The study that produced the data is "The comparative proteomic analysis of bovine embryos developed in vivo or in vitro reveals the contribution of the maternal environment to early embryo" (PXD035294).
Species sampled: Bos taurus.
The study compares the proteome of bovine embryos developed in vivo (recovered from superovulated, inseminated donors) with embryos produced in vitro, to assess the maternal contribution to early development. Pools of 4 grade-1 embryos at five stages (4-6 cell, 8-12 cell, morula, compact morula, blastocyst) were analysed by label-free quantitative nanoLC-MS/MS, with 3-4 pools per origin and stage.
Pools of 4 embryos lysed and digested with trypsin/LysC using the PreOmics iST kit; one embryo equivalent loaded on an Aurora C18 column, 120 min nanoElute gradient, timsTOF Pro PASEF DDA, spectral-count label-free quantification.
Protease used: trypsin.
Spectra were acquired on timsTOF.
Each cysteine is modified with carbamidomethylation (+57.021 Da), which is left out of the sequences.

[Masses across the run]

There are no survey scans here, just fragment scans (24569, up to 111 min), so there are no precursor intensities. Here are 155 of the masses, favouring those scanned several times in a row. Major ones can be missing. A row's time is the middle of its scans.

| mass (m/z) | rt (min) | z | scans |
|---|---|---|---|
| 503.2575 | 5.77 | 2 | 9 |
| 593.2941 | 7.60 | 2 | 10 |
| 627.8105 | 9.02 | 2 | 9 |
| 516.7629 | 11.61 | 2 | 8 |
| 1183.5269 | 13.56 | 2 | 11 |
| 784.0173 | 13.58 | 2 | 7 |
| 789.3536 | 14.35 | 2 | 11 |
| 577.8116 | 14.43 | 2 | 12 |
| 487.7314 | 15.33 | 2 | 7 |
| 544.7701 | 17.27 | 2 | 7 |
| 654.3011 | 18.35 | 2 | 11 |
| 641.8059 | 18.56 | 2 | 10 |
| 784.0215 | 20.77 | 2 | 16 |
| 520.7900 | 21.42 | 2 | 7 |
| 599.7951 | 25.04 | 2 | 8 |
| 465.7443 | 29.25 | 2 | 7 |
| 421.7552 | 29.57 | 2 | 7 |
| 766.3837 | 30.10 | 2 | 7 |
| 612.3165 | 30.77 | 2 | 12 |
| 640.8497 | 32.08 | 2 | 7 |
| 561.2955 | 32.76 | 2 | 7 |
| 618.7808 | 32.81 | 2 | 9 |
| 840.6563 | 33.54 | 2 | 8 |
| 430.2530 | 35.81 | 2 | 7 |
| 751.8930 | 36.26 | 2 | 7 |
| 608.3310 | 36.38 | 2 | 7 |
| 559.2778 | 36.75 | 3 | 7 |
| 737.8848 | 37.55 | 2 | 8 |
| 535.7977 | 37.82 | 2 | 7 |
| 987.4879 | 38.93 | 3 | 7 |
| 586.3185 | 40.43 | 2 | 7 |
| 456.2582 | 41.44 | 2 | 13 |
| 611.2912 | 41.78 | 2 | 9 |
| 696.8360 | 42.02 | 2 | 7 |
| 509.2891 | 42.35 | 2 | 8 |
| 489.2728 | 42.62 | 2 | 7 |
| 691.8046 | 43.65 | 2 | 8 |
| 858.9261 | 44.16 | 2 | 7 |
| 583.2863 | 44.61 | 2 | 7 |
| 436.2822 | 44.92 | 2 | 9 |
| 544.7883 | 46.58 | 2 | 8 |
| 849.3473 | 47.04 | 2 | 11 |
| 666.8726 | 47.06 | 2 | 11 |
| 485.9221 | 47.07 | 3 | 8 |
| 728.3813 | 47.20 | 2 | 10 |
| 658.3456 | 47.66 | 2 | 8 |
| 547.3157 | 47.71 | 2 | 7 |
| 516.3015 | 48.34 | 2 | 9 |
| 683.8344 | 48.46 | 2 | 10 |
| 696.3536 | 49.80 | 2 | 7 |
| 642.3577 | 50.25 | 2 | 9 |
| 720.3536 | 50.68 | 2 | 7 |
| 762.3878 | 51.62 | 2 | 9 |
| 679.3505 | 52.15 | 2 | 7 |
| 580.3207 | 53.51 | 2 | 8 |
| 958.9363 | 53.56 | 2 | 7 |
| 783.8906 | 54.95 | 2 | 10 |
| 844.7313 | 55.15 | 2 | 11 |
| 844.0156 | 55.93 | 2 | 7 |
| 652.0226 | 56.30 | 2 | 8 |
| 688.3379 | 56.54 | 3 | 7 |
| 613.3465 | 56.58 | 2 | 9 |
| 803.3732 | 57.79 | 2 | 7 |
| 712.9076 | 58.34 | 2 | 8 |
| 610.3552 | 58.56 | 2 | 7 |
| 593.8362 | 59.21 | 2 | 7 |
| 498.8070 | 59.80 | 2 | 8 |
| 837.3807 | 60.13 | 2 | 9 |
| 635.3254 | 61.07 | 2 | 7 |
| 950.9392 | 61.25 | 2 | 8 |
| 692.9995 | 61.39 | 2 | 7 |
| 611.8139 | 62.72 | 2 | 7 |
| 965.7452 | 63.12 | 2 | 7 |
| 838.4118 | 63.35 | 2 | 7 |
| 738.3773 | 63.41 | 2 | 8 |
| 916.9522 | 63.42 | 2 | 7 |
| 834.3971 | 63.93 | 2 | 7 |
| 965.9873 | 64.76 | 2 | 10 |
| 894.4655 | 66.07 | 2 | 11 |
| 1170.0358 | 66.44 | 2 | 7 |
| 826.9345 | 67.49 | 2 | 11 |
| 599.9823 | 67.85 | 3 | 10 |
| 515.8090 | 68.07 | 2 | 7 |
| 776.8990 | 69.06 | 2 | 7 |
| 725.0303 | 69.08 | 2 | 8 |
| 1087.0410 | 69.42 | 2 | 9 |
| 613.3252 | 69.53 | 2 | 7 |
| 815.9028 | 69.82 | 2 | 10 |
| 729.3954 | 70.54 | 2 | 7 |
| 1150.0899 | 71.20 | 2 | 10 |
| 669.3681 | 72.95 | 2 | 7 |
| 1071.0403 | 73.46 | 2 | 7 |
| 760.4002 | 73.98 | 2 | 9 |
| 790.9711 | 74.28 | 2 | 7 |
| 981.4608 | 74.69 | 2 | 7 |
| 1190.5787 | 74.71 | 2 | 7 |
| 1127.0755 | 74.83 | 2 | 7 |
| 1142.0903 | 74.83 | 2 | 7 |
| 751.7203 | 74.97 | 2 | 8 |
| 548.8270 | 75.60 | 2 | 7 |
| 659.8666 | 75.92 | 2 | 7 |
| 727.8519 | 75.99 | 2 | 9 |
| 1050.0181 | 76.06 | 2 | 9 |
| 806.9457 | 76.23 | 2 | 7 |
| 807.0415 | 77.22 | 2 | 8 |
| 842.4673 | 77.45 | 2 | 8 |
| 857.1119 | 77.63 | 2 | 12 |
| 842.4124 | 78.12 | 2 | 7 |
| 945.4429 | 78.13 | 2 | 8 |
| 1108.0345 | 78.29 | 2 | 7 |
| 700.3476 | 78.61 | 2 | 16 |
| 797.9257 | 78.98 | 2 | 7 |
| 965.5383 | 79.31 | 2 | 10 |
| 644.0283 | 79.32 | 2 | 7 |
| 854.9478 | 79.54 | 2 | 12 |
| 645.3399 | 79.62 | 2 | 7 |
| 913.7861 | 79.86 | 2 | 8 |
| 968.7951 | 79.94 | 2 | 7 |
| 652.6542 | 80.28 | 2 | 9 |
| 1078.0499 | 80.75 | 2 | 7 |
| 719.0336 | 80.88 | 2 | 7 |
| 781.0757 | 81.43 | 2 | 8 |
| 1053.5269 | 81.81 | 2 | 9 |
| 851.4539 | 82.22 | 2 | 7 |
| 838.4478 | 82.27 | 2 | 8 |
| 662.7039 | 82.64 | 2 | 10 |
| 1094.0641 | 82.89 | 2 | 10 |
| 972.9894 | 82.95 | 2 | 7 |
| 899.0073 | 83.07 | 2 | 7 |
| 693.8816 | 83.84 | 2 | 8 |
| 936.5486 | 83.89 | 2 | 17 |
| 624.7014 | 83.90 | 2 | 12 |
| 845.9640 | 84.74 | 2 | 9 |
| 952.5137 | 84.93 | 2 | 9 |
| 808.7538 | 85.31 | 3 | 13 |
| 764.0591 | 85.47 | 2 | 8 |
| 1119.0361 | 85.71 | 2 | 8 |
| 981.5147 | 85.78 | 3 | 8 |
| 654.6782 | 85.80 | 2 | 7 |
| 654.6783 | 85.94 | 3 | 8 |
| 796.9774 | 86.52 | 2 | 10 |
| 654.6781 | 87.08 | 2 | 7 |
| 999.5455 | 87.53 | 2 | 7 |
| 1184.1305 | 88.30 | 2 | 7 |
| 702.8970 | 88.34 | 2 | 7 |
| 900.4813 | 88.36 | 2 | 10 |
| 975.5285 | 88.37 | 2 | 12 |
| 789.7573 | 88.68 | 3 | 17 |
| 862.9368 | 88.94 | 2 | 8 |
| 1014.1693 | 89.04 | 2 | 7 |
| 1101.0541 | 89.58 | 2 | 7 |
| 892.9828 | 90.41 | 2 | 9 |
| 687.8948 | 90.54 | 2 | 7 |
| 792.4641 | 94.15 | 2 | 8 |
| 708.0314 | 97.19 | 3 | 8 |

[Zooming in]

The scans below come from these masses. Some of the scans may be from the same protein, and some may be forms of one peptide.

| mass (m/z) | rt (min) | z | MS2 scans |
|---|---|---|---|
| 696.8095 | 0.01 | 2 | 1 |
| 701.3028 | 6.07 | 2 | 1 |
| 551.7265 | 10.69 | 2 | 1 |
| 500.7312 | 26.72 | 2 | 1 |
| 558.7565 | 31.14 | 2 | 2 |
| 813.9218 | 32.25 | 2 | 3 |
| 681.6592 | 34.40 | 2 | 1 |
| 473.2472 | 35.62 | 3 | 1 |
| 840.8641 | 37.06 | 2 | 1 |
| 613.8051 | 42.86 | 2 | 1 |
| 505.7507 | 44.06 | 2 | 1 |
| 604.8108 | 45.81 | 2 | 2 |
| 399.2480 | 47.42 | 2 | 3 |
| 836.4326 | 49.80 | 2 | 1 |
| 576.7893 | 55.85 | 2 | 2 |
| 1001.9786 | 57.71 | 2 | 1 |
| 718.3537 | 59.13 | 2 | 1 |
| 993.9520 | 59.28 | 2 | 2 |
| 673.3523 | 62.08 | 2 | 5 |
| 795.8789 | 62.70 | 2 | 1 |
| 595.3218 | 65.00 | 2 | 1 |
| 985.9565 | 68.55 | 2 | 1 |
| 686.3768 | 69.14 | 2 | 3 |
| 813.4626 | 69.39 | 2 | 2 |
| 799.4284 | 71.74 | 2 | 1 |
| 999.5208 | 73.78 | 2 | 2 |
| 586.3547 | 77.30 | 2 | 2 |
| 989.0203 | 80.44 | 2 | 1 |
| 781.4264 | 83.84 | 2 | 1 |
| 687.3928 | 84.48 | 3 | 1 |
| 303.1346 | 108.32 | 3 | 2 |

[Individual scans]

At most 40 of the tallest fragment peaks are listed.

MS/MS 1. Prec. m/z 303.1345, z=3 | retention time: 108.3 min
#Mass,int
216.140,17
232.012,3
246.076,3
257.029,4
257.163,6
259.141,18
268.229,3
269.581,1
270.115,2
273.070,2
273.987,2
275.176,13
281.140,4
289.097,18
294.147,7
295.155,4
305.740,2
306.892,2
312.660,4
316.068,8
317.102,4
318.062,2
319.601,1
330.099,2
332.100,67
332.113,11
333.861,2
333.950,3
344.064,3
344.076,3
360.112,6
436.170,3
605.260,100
Rank 1: no confident match

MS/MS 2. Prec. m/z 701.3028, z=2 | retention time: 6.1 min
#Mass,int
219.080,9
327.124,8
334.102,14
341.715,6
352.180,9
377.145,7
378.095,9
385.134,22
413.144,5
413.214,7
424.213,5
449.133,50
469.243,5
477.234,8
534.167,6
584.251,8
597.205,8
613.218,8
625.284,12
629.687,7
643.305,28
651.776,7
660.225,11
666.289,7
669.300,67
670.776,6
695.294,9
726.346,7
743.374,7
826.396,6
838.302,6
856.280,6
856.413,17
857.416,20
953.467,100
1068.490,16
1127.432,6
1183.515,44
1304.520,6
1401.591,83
Rank 1: AM(ox)DDPNVTEHEK
Confidence: very high, 99%
From: Carnitine O-acetyltransferase (CRAT, Q08DN5)
Identified fragments: 413.214 [y3+], 643.305 [y5+], 856.413 [y7+], 953.467 [y8+], 477.234 [y8++], 1068.490 [y9+], 1183.515 [y10+], 219.080 [b2+], 334.102 [b3+], 449.133 [b4+], 660.225 [b6+], 625.284 [y5-H2O+], 385.134 [b4-CH4SO+], 695.294 [b7-CH4SO+], 669.300 [precursor-CH4SO++], 1401.591 [precursor+], 378.095 [internal M(ox)DD]

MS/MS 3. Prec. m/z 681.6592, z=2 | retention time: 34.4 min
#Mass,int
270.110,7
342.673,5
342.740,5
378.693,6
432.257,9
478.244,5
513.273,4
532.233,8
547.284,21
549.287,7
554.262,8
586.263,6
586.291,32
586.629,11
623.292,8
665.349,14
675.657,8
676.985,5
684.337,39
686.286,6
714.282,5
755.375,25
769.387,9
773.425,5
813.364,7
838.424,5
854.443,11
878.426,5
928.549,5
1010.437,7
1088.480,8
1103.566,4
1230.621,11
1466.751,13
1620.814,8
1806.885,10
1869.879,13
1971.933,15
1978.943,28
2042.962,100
Rank 1: none found

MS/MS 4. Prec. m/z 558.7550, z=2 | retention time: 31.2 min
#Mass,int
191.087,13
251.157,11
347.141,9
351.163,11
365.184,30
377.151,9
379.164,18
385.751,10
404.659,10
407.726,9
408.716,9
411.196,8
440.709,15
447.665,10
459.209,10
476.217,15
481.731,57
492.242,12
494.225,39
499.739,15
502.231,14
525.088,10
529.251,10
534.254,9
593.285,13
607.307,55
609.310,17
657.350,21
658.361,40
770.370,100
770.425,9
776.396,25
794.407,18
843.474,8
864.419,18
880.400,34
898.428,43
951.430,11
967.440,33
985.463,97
Rank 1: MSQYLESMK
Confidence: very high, 99%
From: NADH-cytochrome b5 reductase 3 (CYB5R3, P07514)
Identified fragments: 365.184 [y3+], 494.225 [y4+], 607.307 [y5+], 770.370 [y6+], 898.428 [y7+], 985.463 [y8+], 476.217 [y4-H2O+], 440.709 [y7-H2O++], 967.440 [y8-H2O+], 492.242 [internal SQYL], 534.254 [internal QYLE]

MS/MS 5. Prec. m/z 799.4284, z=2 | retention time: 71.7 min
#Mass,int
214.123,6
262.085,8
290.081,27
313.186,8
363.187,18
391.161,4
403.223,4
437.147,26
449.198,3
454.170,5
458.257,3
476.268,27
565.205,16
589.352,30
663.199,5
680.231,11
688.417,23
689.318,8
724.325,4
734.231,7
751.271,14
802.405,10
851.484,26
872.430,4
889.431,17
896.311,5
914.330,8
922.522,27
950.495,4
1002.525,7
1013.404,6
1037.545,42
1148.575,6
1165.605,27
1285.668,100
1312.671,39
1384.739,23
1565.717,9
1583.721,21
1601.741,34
Rank 1: NVVPSVLSINGDLDR
Confidence: very high, 99%
From: DNA polymerase subunit gamma-2 (POLG2, Q0VC30)
Identified fragments: 403.223 [y3+], 689.318 [y6+], 802.405 [y7+], 889.431 [y8+], 1002.525 [y9+], 1285.668 [y12+], 1384.739 [y13+], 214.123 [b2+], 313.186 [b3+]

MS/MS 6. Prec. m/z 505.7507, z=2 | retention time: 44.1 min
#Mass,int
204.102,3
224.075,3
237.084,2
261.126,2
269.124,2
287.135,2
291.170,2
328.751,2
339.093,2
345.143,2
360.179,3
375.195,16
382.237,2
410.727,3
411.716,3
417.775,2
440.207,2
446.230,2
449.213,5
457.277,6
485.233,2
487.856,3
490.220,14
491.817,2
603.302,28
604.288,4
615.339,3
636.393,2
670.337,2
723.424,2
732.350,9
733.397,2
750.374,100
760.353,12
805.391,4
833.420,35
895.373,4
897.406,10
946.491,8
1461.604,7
Rank 1: LM(ox)FLDAER
Confidence: very high, 99%
From: Transmembrane protein 63B (TMEM63B, A0AAA9TDC3)
Identified fragments: 375.195 [y3+], 490.220 [y4+], 603.302 [y5+], 750.374 [y6+], 897.406 [y7+], 449.213 [y7++], 261.126 [b2+], 287.135 [y2-NH3+], 732.350 [y6-H2O+], 440.207 [y7-H2O++], 457.277 [b4-CH4SO+]

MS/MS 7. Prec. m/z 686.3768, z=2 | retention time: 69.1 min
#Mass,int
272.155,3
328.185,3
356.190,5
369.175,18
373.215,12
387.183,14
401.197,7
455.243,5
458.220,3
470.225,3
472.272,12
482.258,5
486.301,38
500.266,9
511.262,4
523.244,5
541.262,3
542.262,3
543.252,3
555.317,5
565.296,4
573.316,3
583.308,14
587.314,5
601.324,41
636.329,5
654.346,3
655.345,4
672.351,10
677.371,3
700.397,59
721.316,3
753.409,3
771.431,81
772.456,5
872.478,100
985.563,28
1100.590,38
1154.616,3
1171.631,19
Rank 1: SLADLTAVDIPTR
Confidence: very high, 99%
From: NADH dehydrogenase [ubiquinone] iron-sulfur protein 3, mitochondrial (NDUFS3, P23709)
Identified fragments: 373.215 [y3+], 486.301 [y4+], 700.397 [y6+], 872.478 [y8+], 985.563 [y9+], 1100.590 [y10+], 1171.631 [y11+], 272.155 [b3+], 387.183 [b4+], 500.266 [b5+], 601.324 [b6+], 672.351 [b7+], 771.431 [b8+], 356.190 [y3-NH3+], 1154.616 [y11-NH3+], 369.175 [b4-H2O+], 482.258 [b5-H2O+], 583.308 [b6-H2O+], 654.346 [b7-H2O+], 753.409 [b8-H2O+], 472.272 [a5+], 677.371 [precursor-H2O++], 328.185 [internal VDI]

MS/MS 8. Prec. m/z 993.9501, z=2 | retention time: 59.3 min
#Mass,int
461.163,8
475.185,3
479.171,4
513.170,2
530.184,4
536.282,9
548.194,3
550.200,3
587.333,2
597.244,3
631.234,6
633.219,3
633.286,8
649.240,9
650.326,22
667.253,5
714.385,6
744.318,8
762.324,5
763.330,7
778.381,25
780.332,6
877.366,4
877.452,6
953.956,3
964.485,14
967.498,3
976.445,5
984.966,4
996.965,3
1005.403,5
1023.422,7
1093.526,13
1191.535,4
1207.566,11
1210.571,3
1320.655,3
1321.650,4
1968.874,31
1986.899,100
Rank 1: EFDSSTLNESVQNTIM(ox)R
Confidence: very high, 99%
From: Protein YIPF6 (YIPF6, A6QLC6)
Identified fragments: 536.282 [y4+], 650.326 [y5+], 778.381 [y6+], 877.452 [y7+], 964.485 [y8+], 1093.526 [y9+], 1207.566 [y10+], 1320.655 [y11+], 479.171 [b4+], 667.253 [b6+], 780.332 [b7+], 1023.422 [b9+], 714.385 [y6-CH4SO+], 461.163 [b4-H2O+], 548.194 [b5-H2O+], 649.240 [b6-H2O+], 762.324 [b7-H2O+], 1005.403 [b9-H2O+], 1986.899 [precursor+], 1321.650 [y11+ isotope]

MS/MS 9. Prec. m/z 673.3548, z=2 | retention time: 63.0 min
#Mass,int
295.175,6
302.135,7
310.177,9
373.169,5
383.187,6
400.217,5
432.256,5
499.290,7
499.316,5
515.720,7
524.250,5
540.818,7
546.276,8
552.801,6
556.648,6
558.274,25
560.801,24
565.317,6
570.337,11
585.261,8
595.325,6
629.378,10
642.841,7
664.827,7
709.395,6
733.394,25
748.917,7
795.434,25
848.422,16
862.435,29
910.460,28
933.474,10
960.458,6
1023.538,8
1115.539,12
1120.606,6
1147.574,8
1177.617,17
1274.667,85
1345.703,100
Rank 1: APGPLDSLYGTVR
Confidence: very high, 99%
From: Prominin 2 (PROM2, E1BM92)
Identified fragments: 432.256 [y4+], 595.325 [y5+], 795.434 [y7+], 910.460 [y8+], 1023.538 [y9+], 1120.606 [y10+], 560.801 [y10++], 1177.617 [y11+], 1274.667 [y12+], 733.394 [b8-H2O+], 1345.703 [precursor+]

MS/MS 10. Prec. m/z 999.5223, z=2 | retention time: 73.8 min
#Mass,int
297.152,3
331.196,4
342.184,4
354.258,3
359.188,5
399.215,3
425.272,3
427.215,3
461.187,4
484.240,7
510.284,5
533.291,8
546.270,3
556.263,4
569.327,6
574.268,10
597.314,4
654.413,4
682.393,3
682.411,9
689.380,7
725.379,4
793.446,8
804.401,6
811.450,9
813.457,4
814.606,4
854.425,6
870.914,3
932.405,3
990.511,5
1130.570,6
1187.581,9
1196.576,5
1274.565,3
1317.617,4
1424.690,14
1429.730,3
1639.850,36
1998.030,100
Rank 1: GSTLPLLEGPQTDGVTIGDK
Confidence: high, 90%
From: Serine/threonine-protein kinase/endoribonuclease IRE1 (ERN1, A0AAA9SG01)
Identified fragments: 533.291 [y5+], 689.380 [y7+], 804.401 [y8+], 1130.570 [y11+], 1187.581 [y12+], 1429.730 [y14+], 1639.850 [y16+], 359.188 [b4+], 569.327 [b6+], 682.411 [b7+], 811.450 [b8+], 793.446 [b8-H2O+], 331.196 [a4+], 654.413 [a7+], 990.511 [precursor-H2O++], 1998.030 [precursor+], 425.272 [internal TLPL]
Likely also present: ELTTEIDNNIEQISSYK, 2+, precursor 998.98. Ions: 484.240 [y4+], 574.268 [b5+], 725.379 [y6+], 854.425 [y7+]

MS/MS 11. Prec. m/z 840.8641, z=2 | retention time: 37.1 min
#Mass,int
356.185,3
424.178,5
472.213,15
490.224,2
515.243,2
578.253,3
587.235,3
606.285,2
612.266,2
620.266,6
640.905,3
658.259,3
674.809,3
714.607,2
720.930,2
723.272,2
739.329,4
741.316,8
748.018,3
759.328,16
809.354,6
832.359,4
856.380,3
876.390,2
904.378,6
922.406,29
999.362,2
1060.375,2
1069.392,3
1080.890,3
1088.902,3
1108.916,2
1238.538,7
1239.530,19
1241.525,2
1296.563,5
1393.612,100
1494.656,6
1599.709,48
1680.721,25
Rank 1: EGTPGPGYPSYQQYH
Confidence: high, 90%
From: Mitochondrial import inner membrane translocase subunit Tim17-B (TIMM17B, Q2HJE9)
Identified fragments: 922.406 [y7+], 1239.530 [y10+], 620.266 [y10++], 1296.563 [y11+], 1393.612 [y12+], 1494.656 [y13+], 759.328 [b8+], 856.380 [b9+], 904.378 [y7-H2O+], 739.329 [y13-NH3++], 424.178 [b5-H2O+], 578.253 [b7-H2O+], 741.316 [b8-H2O+], 832.359 [precursor-NH3++], 1680.721 [precursor+]

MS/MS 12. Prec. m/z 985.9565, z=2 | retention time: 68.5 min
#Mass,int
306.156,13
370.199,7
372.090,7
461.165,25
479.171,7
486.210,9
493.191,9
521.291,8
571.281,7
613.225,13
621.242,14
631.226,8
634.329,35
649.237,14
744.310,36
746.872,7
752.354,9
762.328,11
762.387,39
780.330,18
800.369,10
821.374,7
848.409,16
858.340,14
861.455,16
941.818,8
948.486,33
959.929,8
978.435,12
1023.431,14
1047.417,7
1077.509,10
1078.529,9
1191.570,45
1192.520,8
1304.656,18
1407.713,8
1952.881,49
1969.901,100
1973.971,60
Against scan 8, the neutral mass is about 15.99 Da lighter. Recurring here: that scan's b4+, b7+ and b9+. Moved by the same mass: scan 8's y5+ to 634.329, y6+ to 762.387, y7+ to 861.455, y8+ to 948.486, y10+ to 1191.570.
Rank 1: EFDSSTLNESVQNTIMR
Confidence: very high, 99%
From: Protein YIPF6 (YIPF6, A6QLC6)
Identified fragments: 306.156 [y2+], 634.329 [y5+], 762.387 [y6+], 861.455 [y7+], 948.486 [y8+], 1191.570 [y10+], 1304.656 [y11+], 746.872 [y13++], 479.171 [b4+], 780.330 [b7+], 1023.431 [b9+], 461.165 [b4-H2O+], 649.237 [b6-H2O+], 762.328 [b7-H2O+]

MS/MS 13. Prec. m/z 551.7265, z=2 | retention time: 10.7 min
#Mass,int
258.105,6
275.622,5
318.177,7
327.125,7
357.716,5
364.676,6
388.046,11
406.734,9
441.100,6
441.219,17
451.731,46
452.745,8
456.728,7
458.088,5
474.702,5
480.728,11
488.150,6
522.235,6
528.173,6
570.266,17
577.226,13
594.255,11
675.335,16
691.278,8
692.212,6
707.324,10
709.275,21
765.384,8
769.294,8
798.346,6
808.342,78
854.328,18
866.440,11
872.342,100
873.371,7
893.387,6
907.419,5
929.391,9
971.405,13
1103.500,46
Rank 1: MVYDM(ox)ENGK
Confidence: very high, 99%
From: Nicastrin (NCSTN, A0A3Q1MDC6)
Identified fragments: 318.177 [y3+], 594.255 [y5+], 709.275 [y6+], 872.342 [y7+], 971.405 [y8+], 577.226 [y5-NH3+], 691.278 [y6-H2O+], 808.342 [y7-CH4SO+], 854.328 [y7-H2O+]

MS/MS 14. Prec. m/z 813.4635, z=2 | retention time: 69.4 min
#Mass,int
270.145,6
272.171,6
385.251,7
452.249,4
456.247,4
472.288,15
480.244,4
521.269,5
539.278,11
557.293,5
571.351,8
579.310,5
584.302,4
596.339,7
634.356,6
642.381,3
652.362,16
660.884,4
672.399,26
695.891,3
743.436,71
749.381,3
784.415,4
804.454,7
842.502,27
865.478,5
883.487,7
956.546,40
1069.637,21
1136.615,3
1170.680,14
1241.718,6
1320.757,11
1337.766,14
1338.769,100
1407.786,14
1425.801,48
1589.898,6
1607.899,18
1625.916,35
Rank 1: ALSSPTAAALGVTITPR
Confidence: moderate, 70%
Identified fragments: 272.171 [y2+], 743.436 [y7+], 1069.637 [y11+], 1170.680 [y12+], 456.247 [b5+], 557.293 [b6+], 883.487 [b10+], 539.278 [b6-H2O+], 865.478 [b10-H2O+], 804.454 [precursor-H2O++], 1625.916 [precursor+], 270.145 [internal PTA]

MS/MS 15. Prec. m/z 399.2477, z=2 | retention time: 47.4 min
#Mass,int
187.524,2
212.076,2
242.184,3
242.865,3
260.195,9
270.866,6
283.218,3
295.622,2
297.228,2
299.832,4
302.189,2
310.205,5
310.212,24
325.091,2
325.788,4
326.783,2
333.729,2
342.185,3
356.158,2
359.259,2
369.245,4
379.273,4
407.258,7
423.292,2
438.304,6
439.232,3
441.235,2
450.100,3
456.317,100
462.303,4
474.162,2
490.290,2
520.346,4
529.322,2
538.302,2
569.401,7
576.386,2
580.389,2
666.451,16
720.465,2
Rank 1: MPIPVIK
Confidence: very high, 99%
From: Fumarate hydratase, mitochondrial (FH, Q148D3)
Identified fragments: 260.195 [y2+], 359.259 [y3+], 456.317 [y4+], 569.401 [y5+], 666.451 [y6+], 333.729 [y6++], 342.185 [b3+], 439.232 [b4+], 538.302 [b5+], 242.184 [y2-H2O+], 438.304 [y4-H2O+], 310.212 [internal IPV], 423.292 [internal IPVI], 520.346 [internal PIPVI]

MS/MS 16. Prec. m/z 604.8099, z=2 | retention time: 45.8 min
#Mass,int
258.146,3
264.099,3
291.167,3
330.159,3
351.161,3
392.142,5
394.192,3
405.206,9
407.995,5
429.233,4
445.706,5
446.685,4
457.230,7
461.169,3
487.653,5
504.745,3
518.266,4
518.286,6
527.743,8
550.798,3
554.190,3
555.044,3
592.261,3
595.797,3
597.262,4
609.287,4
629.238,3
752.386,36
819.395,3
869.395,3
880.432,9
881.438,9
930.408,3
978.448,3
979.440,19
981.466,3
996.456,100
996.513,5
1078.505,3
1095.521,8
Rank 1: LVDEFSLNSGK
Confidence: very high, 99%
From: hexokinase (HK1, A0A3Q1M0F0)
Identified fragments: 291.167 [y3+], 405.206 [y4+], 518.286 [y5+], 752.386 [y7+], 881.438 [y8+], 996.456 [y9+], 1095.521 [y10+], 457.230 [b4+], 978.448 [y9-H2O+], 979.440 [y9-NH3+], 1078.505 [y10-NH3+], 429.233 [a4+], 595.797 [precursor-H2O++], 392.142 [internal DEF]

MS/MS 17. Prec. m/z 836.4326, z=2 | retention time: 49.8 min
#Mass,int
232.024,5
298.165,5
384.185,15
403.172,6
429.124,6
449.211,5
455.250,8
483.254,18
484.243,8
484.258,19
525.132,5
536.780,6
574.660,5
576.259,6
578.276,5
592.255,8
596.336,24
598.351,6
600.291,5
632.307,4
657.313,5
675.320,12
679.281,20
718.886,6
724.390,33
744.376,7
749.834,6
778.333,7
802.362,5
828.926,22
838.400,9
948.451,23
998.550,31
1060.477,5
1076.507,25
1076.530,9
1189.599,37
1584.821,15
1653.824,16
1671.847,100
Rank 1: SPQAVLQLGVSNEDSK
Confidence: very high, 99%
From: COMM domain containing 10 (COMMD10, A4FUB5)
Identified fragments: 592.255 [y5+], 679.281 [y6+], 948.451 [y9+], 1076.530 [y10+], 1189.599 [y11+], 744.376 [y14++], 1584.821 [y15+], 384.185 [b4+], 483.254 [b5+], 596.336 [b6+], 724.390 [b7+], 1671.847 [precursor+]

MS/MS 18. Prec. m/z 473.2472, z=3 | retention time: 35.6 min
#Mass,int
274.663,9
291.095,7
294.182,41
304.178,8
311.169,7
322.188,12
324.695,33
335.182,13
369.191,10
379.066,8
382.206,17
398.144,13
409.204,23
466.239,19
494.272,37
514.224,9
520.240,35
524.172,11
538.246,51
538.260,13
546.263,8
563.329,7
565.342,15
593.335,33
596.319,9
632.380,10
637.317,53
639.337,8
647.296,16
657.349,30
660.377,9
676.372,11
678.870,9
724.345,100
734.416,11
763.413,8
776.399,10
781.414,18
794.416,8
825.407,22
Rank 1: HKLDVTSVEDFK
Confidence: very high, 99%
From: T-complex protein 1 subunit epsilon (CCT5, F1MWD3)
Identified fragments: 294.182 [y2+], 409.204 [y3+], 538.246 [y4+], 637.317 [y5+], 724.345 [y6+], 494.272 [b4+], 593.335 [b5+], 781.414 [b7+], 520.240 [y4-H2O+], 676.372 [b6-H2O+], 763.413 [b7-H2O+], 382.206 [b7-H2O++], 565.342 [a5+]

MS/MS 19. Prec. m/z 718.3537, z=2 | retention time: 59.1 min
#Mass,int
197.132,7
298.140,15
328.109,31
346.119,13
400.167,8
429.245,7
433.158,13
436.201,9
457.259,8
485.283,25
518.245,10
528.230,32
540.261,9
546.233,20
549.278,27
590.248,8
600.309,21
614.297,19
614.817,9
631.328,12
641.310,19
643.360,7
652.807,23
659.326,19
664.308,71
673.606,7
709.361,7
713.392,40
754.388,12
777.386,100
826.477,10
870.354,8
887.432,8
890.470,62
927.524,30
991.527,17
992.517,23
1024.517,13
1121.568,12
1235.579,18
Rank 1: LSDETLLDIM(ox)NR
Confidence: very high, 99%
From: hexokinase (HK1, A0A3Q1M0F0)
Identified fragments: 436.201 [y3+], 549.278 [y4+], 664.308 [y5+], 777.386 [y6+], 890.470 [y7+], 991.527 [y8+], 1235.579 [y10+], 546.233 [b5+], 659.326 [b6+], 887.432 [b8+], 485.283 [y4-CH4SO+], 600.309 [y5-CH4SO+], 713.392 [y6-CH4SO+], 826.477 [y7-CH4SO+], 927.524 [y8-CH4SO+], 652.807 [y11-H2O++], 298.140 [b3-H2O+], 528.230 [b5-H2O+], 641.310 [b6-H2O+], 754.388 [b7-H2O+], 518.245 [a5+], 631.328 [a6+], 709.361 [precursor-H2O++]

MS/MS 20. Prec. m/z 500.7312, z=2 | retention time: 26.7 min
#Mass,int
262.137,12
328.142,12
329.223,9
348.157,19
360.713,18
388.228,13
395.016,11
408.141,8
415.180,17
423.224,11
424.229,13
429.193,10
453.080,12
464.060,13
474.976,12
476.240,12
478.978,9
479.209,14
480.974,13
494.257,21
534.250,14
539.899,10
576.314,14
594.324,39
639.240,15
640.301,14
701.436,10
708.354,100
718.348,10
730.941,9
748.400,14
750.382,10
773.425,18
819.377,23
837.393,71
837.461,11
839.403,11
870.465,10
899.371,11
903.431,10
Rank 1: YEDVAFEK
Confidence: very high, 99%
From: Calmegin (CLGN, Q3SYT6)
Identified fragments: 423.224 [y3+], 494.257 [y4+], 708.354 [y6+], 837.393 [y7+], 408.141 [b3+], 576.314 [y5-NH3+], 819.377 [y7-H2O+], 348.157 [internal AFE], 415.180 [internal EDVA]

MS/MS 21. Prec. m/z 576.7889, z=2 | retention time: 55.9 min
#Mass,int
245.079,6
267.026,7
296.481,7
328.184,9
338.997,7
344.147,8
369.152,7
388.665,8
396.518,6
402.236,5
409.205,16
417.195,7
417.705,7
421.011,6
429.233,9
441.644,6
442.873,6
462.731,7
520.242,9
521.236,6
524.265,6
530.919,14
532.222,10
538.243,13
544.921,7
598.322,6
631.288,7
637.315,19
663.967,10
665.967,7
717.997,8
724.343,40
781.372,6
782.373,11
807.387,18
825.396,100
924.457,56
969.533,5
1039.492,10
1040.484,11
Compared with scan 18, the neutral mass is about 265.16 Da lighter. The peaks in common include that scan's y3+, y4+, y5+ and y6+. Shifted by that mass: scan 18's b5+ to 328.184 (b3+ here).
Rank 1: LDVTSVEDFK
Confidence: very high, 99%
From: T-complex protein 1 subunit epsilon (CCT5, F1MWD3)
Identified fragments: 409.205 [y3+], 538.243 [y4+], 637.315 [y5+], 724.343 [y6+], 825.396 [y7+], 924.457 [y8+], 462.731 [y8++], 1039.492 [y9+], 520.242 [y9++], 328.184 [b3+], 429.233 [b4+], 807.387 [y7-H2O+], 417.195 [internal TSVE]

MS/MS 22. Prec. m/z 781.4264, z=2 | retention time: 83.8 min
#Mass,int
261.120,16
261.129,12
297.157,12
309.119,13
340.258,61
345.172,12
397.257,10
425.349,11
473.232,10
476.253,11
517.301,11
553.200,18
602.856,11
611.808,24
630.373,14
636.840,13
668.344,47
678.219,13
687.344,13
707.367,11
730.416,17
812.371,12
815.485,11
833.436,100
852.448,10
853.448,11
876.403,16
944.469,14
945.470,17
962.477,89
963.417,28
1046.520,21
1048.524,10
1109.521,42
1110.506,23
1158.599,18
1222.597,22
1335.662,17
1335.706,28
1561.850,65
Rank 1: LIILM(ox)EPFEEALK
Confidence: high, 90%
From: Long-chain-fatty-acid--CoA ligase (ACSL6, A0A3Q1NEA4)
Identified fragments: 833.436 [y7+], 962.477 [y8+], 1109.521 [y9+], 1222.597 [y10+], 611.808 [y10++], 668.344 [y11++], 340.258 [b3+], 944.469 [y8-H2O+], 473.232 [y8-NH3++], 1158.599 [y10-CH4SO+], 1561.850 [precursor+]

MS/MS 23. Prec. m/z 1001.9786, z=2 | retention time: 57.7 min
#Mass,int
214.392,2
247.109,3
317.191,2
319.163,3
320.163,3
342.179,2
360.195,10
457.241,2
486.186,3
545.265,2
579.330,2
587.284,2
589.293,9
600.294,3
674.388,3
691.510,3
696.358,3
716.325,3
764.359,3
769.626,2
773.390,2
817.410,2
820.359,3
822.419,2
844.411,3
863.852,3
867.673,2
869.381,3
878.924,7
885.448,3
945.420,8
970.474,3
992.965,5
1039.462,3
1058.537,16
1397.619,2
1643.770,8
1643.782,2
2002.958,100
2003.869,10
Rank 1: VM(ox)LPEEETPVSQLSQGDK
Confidence: high, 90%
From: Crystallin beta-gamma domain containing 1 (CRYBG1, A0A3Q1MCW7)
Identified fragments: 319.163 [y3+], 1058.537 [y10+], 1643.770 [y15+], 878.924 [y16++], 247.109 [b2+], 360.195 [b3+], 457.241 [b4+], 945.420 [b8+], 844.411 [y8-H2O+], 342.179 [b3-H2O+], 992.965 [precursor-H2O++], 2002.958 [precursor+]

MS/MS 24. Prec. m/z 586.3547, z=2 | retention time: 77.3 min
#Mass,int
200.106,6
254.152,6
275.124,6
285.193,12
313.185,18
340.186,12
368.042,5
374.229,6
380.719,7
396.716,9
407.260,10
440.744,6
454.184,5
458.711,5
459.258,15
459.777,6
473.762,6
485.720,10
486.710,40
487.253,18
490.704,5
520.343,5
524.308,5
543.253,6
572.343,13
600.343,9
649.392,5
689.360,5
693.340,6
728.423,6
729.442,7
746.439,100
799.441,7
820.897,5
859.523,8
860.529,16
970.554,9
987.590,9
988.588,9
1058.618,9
Rank 1: LAQIPELFLK
Confidence: very high, 99%
From: Lipase (LIPA, A6H713)
Identified fragments: 407.260 [y3+], 520.343 [y4+], 649.392 [y5+], 746.439 [y6+], 859.523 [y7+], 987.590 [y8+], 1058.618 [y9+], 313.185 [b3+], 728.423 [y6-H2O+], 970.554 [y8-NH3+], 285.193 [a3+], 340.186 [internal IPE], 487.253 [internal PELF], 988.588 [y8+ isotope]

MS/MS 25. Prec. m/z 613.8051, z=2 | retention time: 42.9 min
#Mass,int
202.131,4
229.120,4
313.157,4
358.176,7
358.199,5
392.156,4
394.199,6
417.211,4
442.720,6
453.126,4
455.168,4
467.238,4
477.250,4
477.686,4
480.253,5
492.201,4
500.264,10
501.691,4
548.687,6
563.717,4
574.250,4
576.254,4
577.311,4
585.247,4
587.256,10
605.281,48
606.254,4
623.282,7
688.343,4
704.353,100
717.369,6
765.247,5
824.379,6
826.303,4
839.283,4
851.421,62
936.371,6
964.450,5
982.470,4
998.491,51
Rank 1: EVFFVNDQTK
Confidence: high, 90%
From: Uterine milk protein (P46201)
Identified fragments: 605.281 [y5+], 704.353 [y6+], 851.421 [y7+], 998.491 [y8+], 229.120 [b2+], 417.211 [y7-H2O++], 358.176 [b3-H2O+]

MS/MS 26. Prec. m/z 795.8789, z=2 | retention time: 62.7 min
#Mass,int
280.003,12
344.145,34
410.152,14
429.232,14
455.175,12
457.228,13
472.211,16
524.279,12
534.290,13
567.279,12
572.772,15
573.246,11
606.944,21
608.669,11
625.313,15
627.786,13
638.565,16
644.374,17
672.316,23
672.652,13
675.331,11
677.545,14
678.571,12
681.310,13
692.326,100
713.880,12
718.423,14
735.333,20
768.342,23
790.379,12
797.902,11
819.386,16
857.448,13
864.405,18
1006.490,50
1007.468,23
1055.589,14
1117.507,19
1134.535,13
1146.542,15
Rank 1: DLDLQSNLPMSETK
Confidence: high, 90%
From: Crystallin beta-gamma domain containing 1 (CRYBG1, A0A3Q1MCW7)
Identified fragments: 692.326 [y6+], 1006.490 [y9+], 1134.535 [y10+], 344.145 [b3+], 457.228 [b4+], 672.316 [b6+], 1117.507 [y10-NH3+], 567.279 [b5-H2O+], 768.342 [b7-H2O+], 429.232 [a4+]

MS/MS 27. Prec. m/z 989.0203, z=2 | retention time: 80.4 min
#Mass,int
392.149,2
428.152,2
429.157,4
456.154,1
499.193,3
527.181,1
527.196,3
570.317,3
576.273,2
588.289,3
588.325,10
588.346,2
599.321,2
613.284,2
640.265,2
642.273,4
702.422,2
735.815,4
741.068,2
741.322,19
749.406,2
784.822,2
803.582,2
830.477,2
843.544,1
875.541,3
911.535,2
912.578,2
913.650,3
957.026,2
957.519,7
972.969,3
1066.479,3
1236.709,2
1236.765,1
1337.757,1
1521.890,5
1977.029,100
Rank 1: (ac)-M(ox)EHAITPLDPLLPSGSLK
Confidence: high, 90%
From: Thiamine pyrophosphokinase 1 (TPK1, Q5E9T4)
Identified fragments: 588.325 [y6+], 911.535 [y9+], 1236.709 [y12+], 1337.757 [y13+], 1521.890 [y15+], 456.154 [b3+], 527.196 [b4+], 640.265 [b5+], 741.322 [b6+], 1066.479 [b9+], 570.317 [y6-H2O+], 576.273 [b5-CH4SO+], 428.152 [a3+], 499.193 [a4+], 1977.029 [precursor+]

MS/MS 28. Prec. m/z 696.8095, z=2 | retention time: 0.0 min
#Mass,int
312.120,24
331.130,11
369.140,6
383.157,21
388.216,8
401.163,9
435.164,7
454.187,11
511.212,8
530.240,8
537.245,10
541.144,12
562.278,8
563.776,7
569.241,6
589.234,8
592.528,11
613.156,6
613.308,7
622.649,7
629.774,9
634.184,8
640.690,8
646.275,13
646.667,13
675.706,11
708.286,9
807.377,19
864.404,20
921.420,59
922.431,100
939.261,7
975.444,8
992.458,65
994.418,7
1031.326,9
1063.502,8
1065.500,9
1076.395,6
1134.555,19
Rank 1: EEAAAGGGSTGETAGK
Confidence: high, 90%
From: 26S proteasome non-ATPase regulatory subunit 3 (PSMD3, Q2KJ46)
Identified fragments: 562.278 [y6+], 807.377 [y9+], 864.404 [y10+], 921.420 [y11+], 992.458 [y12+], 1063.502 [y13+], 401.163 [b4+], 312.120 [b3-H2O+], 383.157 [b4-H2O+], 454.187 [b5-H2O+], 511.212 [b6-H2O+]

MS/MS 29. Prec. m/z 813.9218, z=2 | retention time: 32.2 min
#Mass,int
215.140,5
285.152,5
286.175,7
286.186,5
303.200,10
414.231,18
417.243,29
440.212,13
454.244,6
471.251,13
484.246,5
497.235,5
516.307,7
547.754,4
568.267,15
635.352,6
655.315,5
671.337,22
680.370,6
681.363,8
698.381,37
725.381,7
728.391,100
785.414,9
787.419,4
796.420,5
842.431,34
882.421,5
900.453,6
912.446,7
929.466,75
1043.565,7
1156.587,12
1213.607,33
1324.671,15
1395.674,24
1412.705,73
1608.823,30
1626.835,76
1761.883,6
Rank 1: TIAQGNLSNPDVQAAK
Confidence: very high, 99%
From: Cytochrome b-c1 complex subunit 2, mitochondrial (UQCRC2, P23004)
Identified fragments: 417.243 [y4+], 516.307 [y5+], 728.391 [y7+], 842.431 [y8+], 929.466 [y9+], 1156.587 [y11+], 1213.607 [y12+], 671.337 [y13++], 1412.705 [y14+], 215.140 [b2+], 286.175 [b3+], 414.231 [b4+], 471.251 [b5+], 698.381 [b7+], 785.414 [b8+], 912.446 [y9-NH3+], 1395.674 [y14-NH3+], 568.267 [b6-NH3+], 680.370 [b7-H2O+], 681.363 [b7-NH3+], 882.421 [b9-NH3+], 1626.835 [precursor+], 285.152 [internal GNL], 440.212 [internal PDVQ]

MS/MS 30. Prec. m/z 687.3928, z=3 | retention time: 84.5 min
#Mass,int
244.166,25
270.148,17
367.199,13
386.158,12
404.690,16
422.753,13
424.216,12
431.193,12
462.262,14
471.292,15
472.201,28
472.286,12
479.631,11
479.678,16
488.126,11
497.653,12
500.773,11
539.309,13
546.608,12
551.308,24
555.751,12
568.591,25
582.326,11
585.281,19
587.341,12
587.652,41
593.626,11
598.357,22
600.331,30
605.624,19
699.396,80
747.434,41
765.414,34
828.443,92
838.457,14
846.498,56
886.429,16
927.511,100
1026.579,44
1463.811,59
Rank 1: STVPVIPSGPVVVEVENLPK
Confidence: high, 90%
From: Band 4.1-like protein 5 (EPB41L5, Q58CU2)
Identified fragments: 244.166 [y2+], 471.292 [y4+], 600.331 [y5+], 699.396 [y6+], 828.443 [y7+], 927.511 [y8+], 1026.579 [y9+], 1463.811 [y14+], 838.457 [b9+], 582.326 [y5-H2O+], 270.148 [b3-H2O+], 367.199 [b4-H2O+], 472.201 [internal EVEN]

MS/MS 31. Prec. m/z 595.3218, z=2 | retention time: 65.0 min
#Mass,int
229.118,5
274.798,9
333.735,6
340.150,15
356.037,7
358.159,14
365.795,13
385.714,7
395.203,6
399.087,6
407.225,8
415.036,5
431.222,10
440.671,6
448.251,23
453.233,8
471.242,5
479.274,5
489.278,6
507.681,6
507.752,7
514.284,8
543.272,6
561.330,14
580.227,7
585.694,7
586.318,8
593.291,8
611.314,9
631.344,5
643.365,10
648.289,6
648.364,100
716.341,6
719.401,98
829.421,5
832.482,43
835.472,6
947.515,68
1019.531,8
Rank 1: ELDLASLSSVR
Confidence: very high, 99%
From: Retinol dehydrogenase 14 (RDH14, Q17QW3)
Identified fragments: 448.251 [y4+], 561.330 [y5+], 648.364 [y6+], 719.401 [y7+], 832.482 [y8+], 947.515 [y9+], 358.159 [b3+], 471.242 [b4+], 829.421 [b8+], 431.222 [y4-NH3+], 631.344 [y6-NH3+], 340.150 [b3-H2O+], 453.233 [b4-H2O+], 586.318 [precursor-H2O++], 229.118 [internal LD]

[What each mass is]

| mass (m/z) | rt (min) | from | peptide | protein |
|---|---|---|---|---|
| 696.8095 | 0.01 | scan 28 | EEAAAGGGSTGETAGK | PSMD3 |
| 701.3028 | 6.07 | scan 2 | AM(ox)DDPNVTEHEK | CRAT |
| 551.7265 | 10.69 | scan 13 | MVYDM(ox)ENGK | NCSTN |
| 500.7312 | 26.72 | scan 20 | YEDVAFEK | CLGN |
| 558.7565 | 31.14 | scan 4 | MSQYLESMK | CYB5R3 |
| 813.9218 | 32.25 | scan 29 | TIAQGNLSNPDVQAAK | UQCRC2 |
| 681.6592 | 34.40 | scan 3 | no label | - |
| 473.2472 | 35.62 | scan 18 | HKLDVTSVEDFK | CCT5 |
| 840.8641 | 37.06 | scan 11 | EGTPGPGYPSYQQYH | TIMM17B |
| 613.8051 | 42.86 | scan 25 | EVFFVNDQTK | Uterine milk protein (P46201) |
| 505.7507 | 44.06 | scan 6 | LM(ox)FLDAER | TMEM63B |
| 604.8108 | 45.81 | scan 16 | LVDEFSLNSGK | HK1 |
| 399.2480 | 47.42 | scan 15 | MPIPVIK | Fumarate hydratase, mitochondrial (Q148D3) |
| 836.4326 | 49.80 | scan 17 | SPQAVLQLGVSNEDSK | COMMD10 |
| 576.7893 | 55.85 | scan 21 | LDVTSVEDFK | CCT5 |
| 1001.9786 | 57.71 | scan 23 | VM(ox)LPEEETPVSQLSQGDK | CRYBG1 |
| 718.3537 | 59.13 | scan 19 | LSDETLLDIM(ox)NR | HK1 |
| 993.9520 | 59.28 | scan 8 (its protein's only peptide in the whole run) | EFDSSTLNESVQNTIM(ox)R | YIPF6 (rests on one peptide) |
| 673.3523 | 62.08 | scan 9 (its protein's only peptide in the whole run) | APGPLDSLYGTVR | PROM2 (rests on one peptide) |
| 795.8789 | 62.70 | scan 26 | DLDLQSNLPMSETK | CRYBG1 |
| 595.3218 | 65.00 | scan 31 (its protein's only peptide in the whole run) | ELDLASLSSVR | RDH14 (rests on one peptide) |
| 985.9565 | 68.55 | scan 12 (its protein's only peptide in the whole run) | EFDSSTLNESVQNTIMR | YIPF6 (rests on one peptide) |
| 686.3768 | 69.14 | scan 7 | SLADLTAVDIPTR | NDUFS3 |
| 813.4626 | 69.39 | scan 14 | ALSSPTAAALGVTITPR (uncertain) | - |
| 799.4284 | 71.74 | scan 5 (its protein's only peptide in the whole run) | NVVPSVLSINGDLDR | POLG2 (rests on one peptide) |
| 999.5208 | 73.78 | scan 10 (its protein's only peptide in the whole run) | GSTLPLLEGPQTDGVTIGDK | ERN1 (rests on one peptide) |
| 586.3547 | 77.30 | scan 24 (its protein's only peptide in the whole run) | LAQIPELFLK | LIPA (rests on one peptide) |
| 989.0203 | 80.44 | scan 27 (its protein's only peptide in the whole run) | (ac)-M(ox)EHAITPLDPLLPSGSLK | TPK1 (rests on one peptide) |
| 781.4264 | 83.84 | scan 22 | LIILM(ox)EPFEEALK | ACSL6 |
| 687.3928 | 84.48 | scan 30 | STVPVIPSGPVVVEVENLPK | EPB41L5 |
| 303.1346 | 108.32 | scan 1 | no label | - |

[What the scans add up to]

- Scans 16 and 19: 2 peptides of hexokinase (HK1, A0A3Q1M0F0). These scans cover residues 109-120 and 806-816 of its 995 residues.
- Scans 18 and 21: 2 peptides of T-complex protein 1 subunit epsilon (CCT5, F1MWD3). These scans cover residues 264-275 of its 541 residues.
- Scans 23 and 26: 2 peptides of Crystallin beta-gamma domain containing 1 (CRYBG1, A0A3Q1MCW7). These scans cover residues 748-765 and 1331-1344 of its 2118 residues.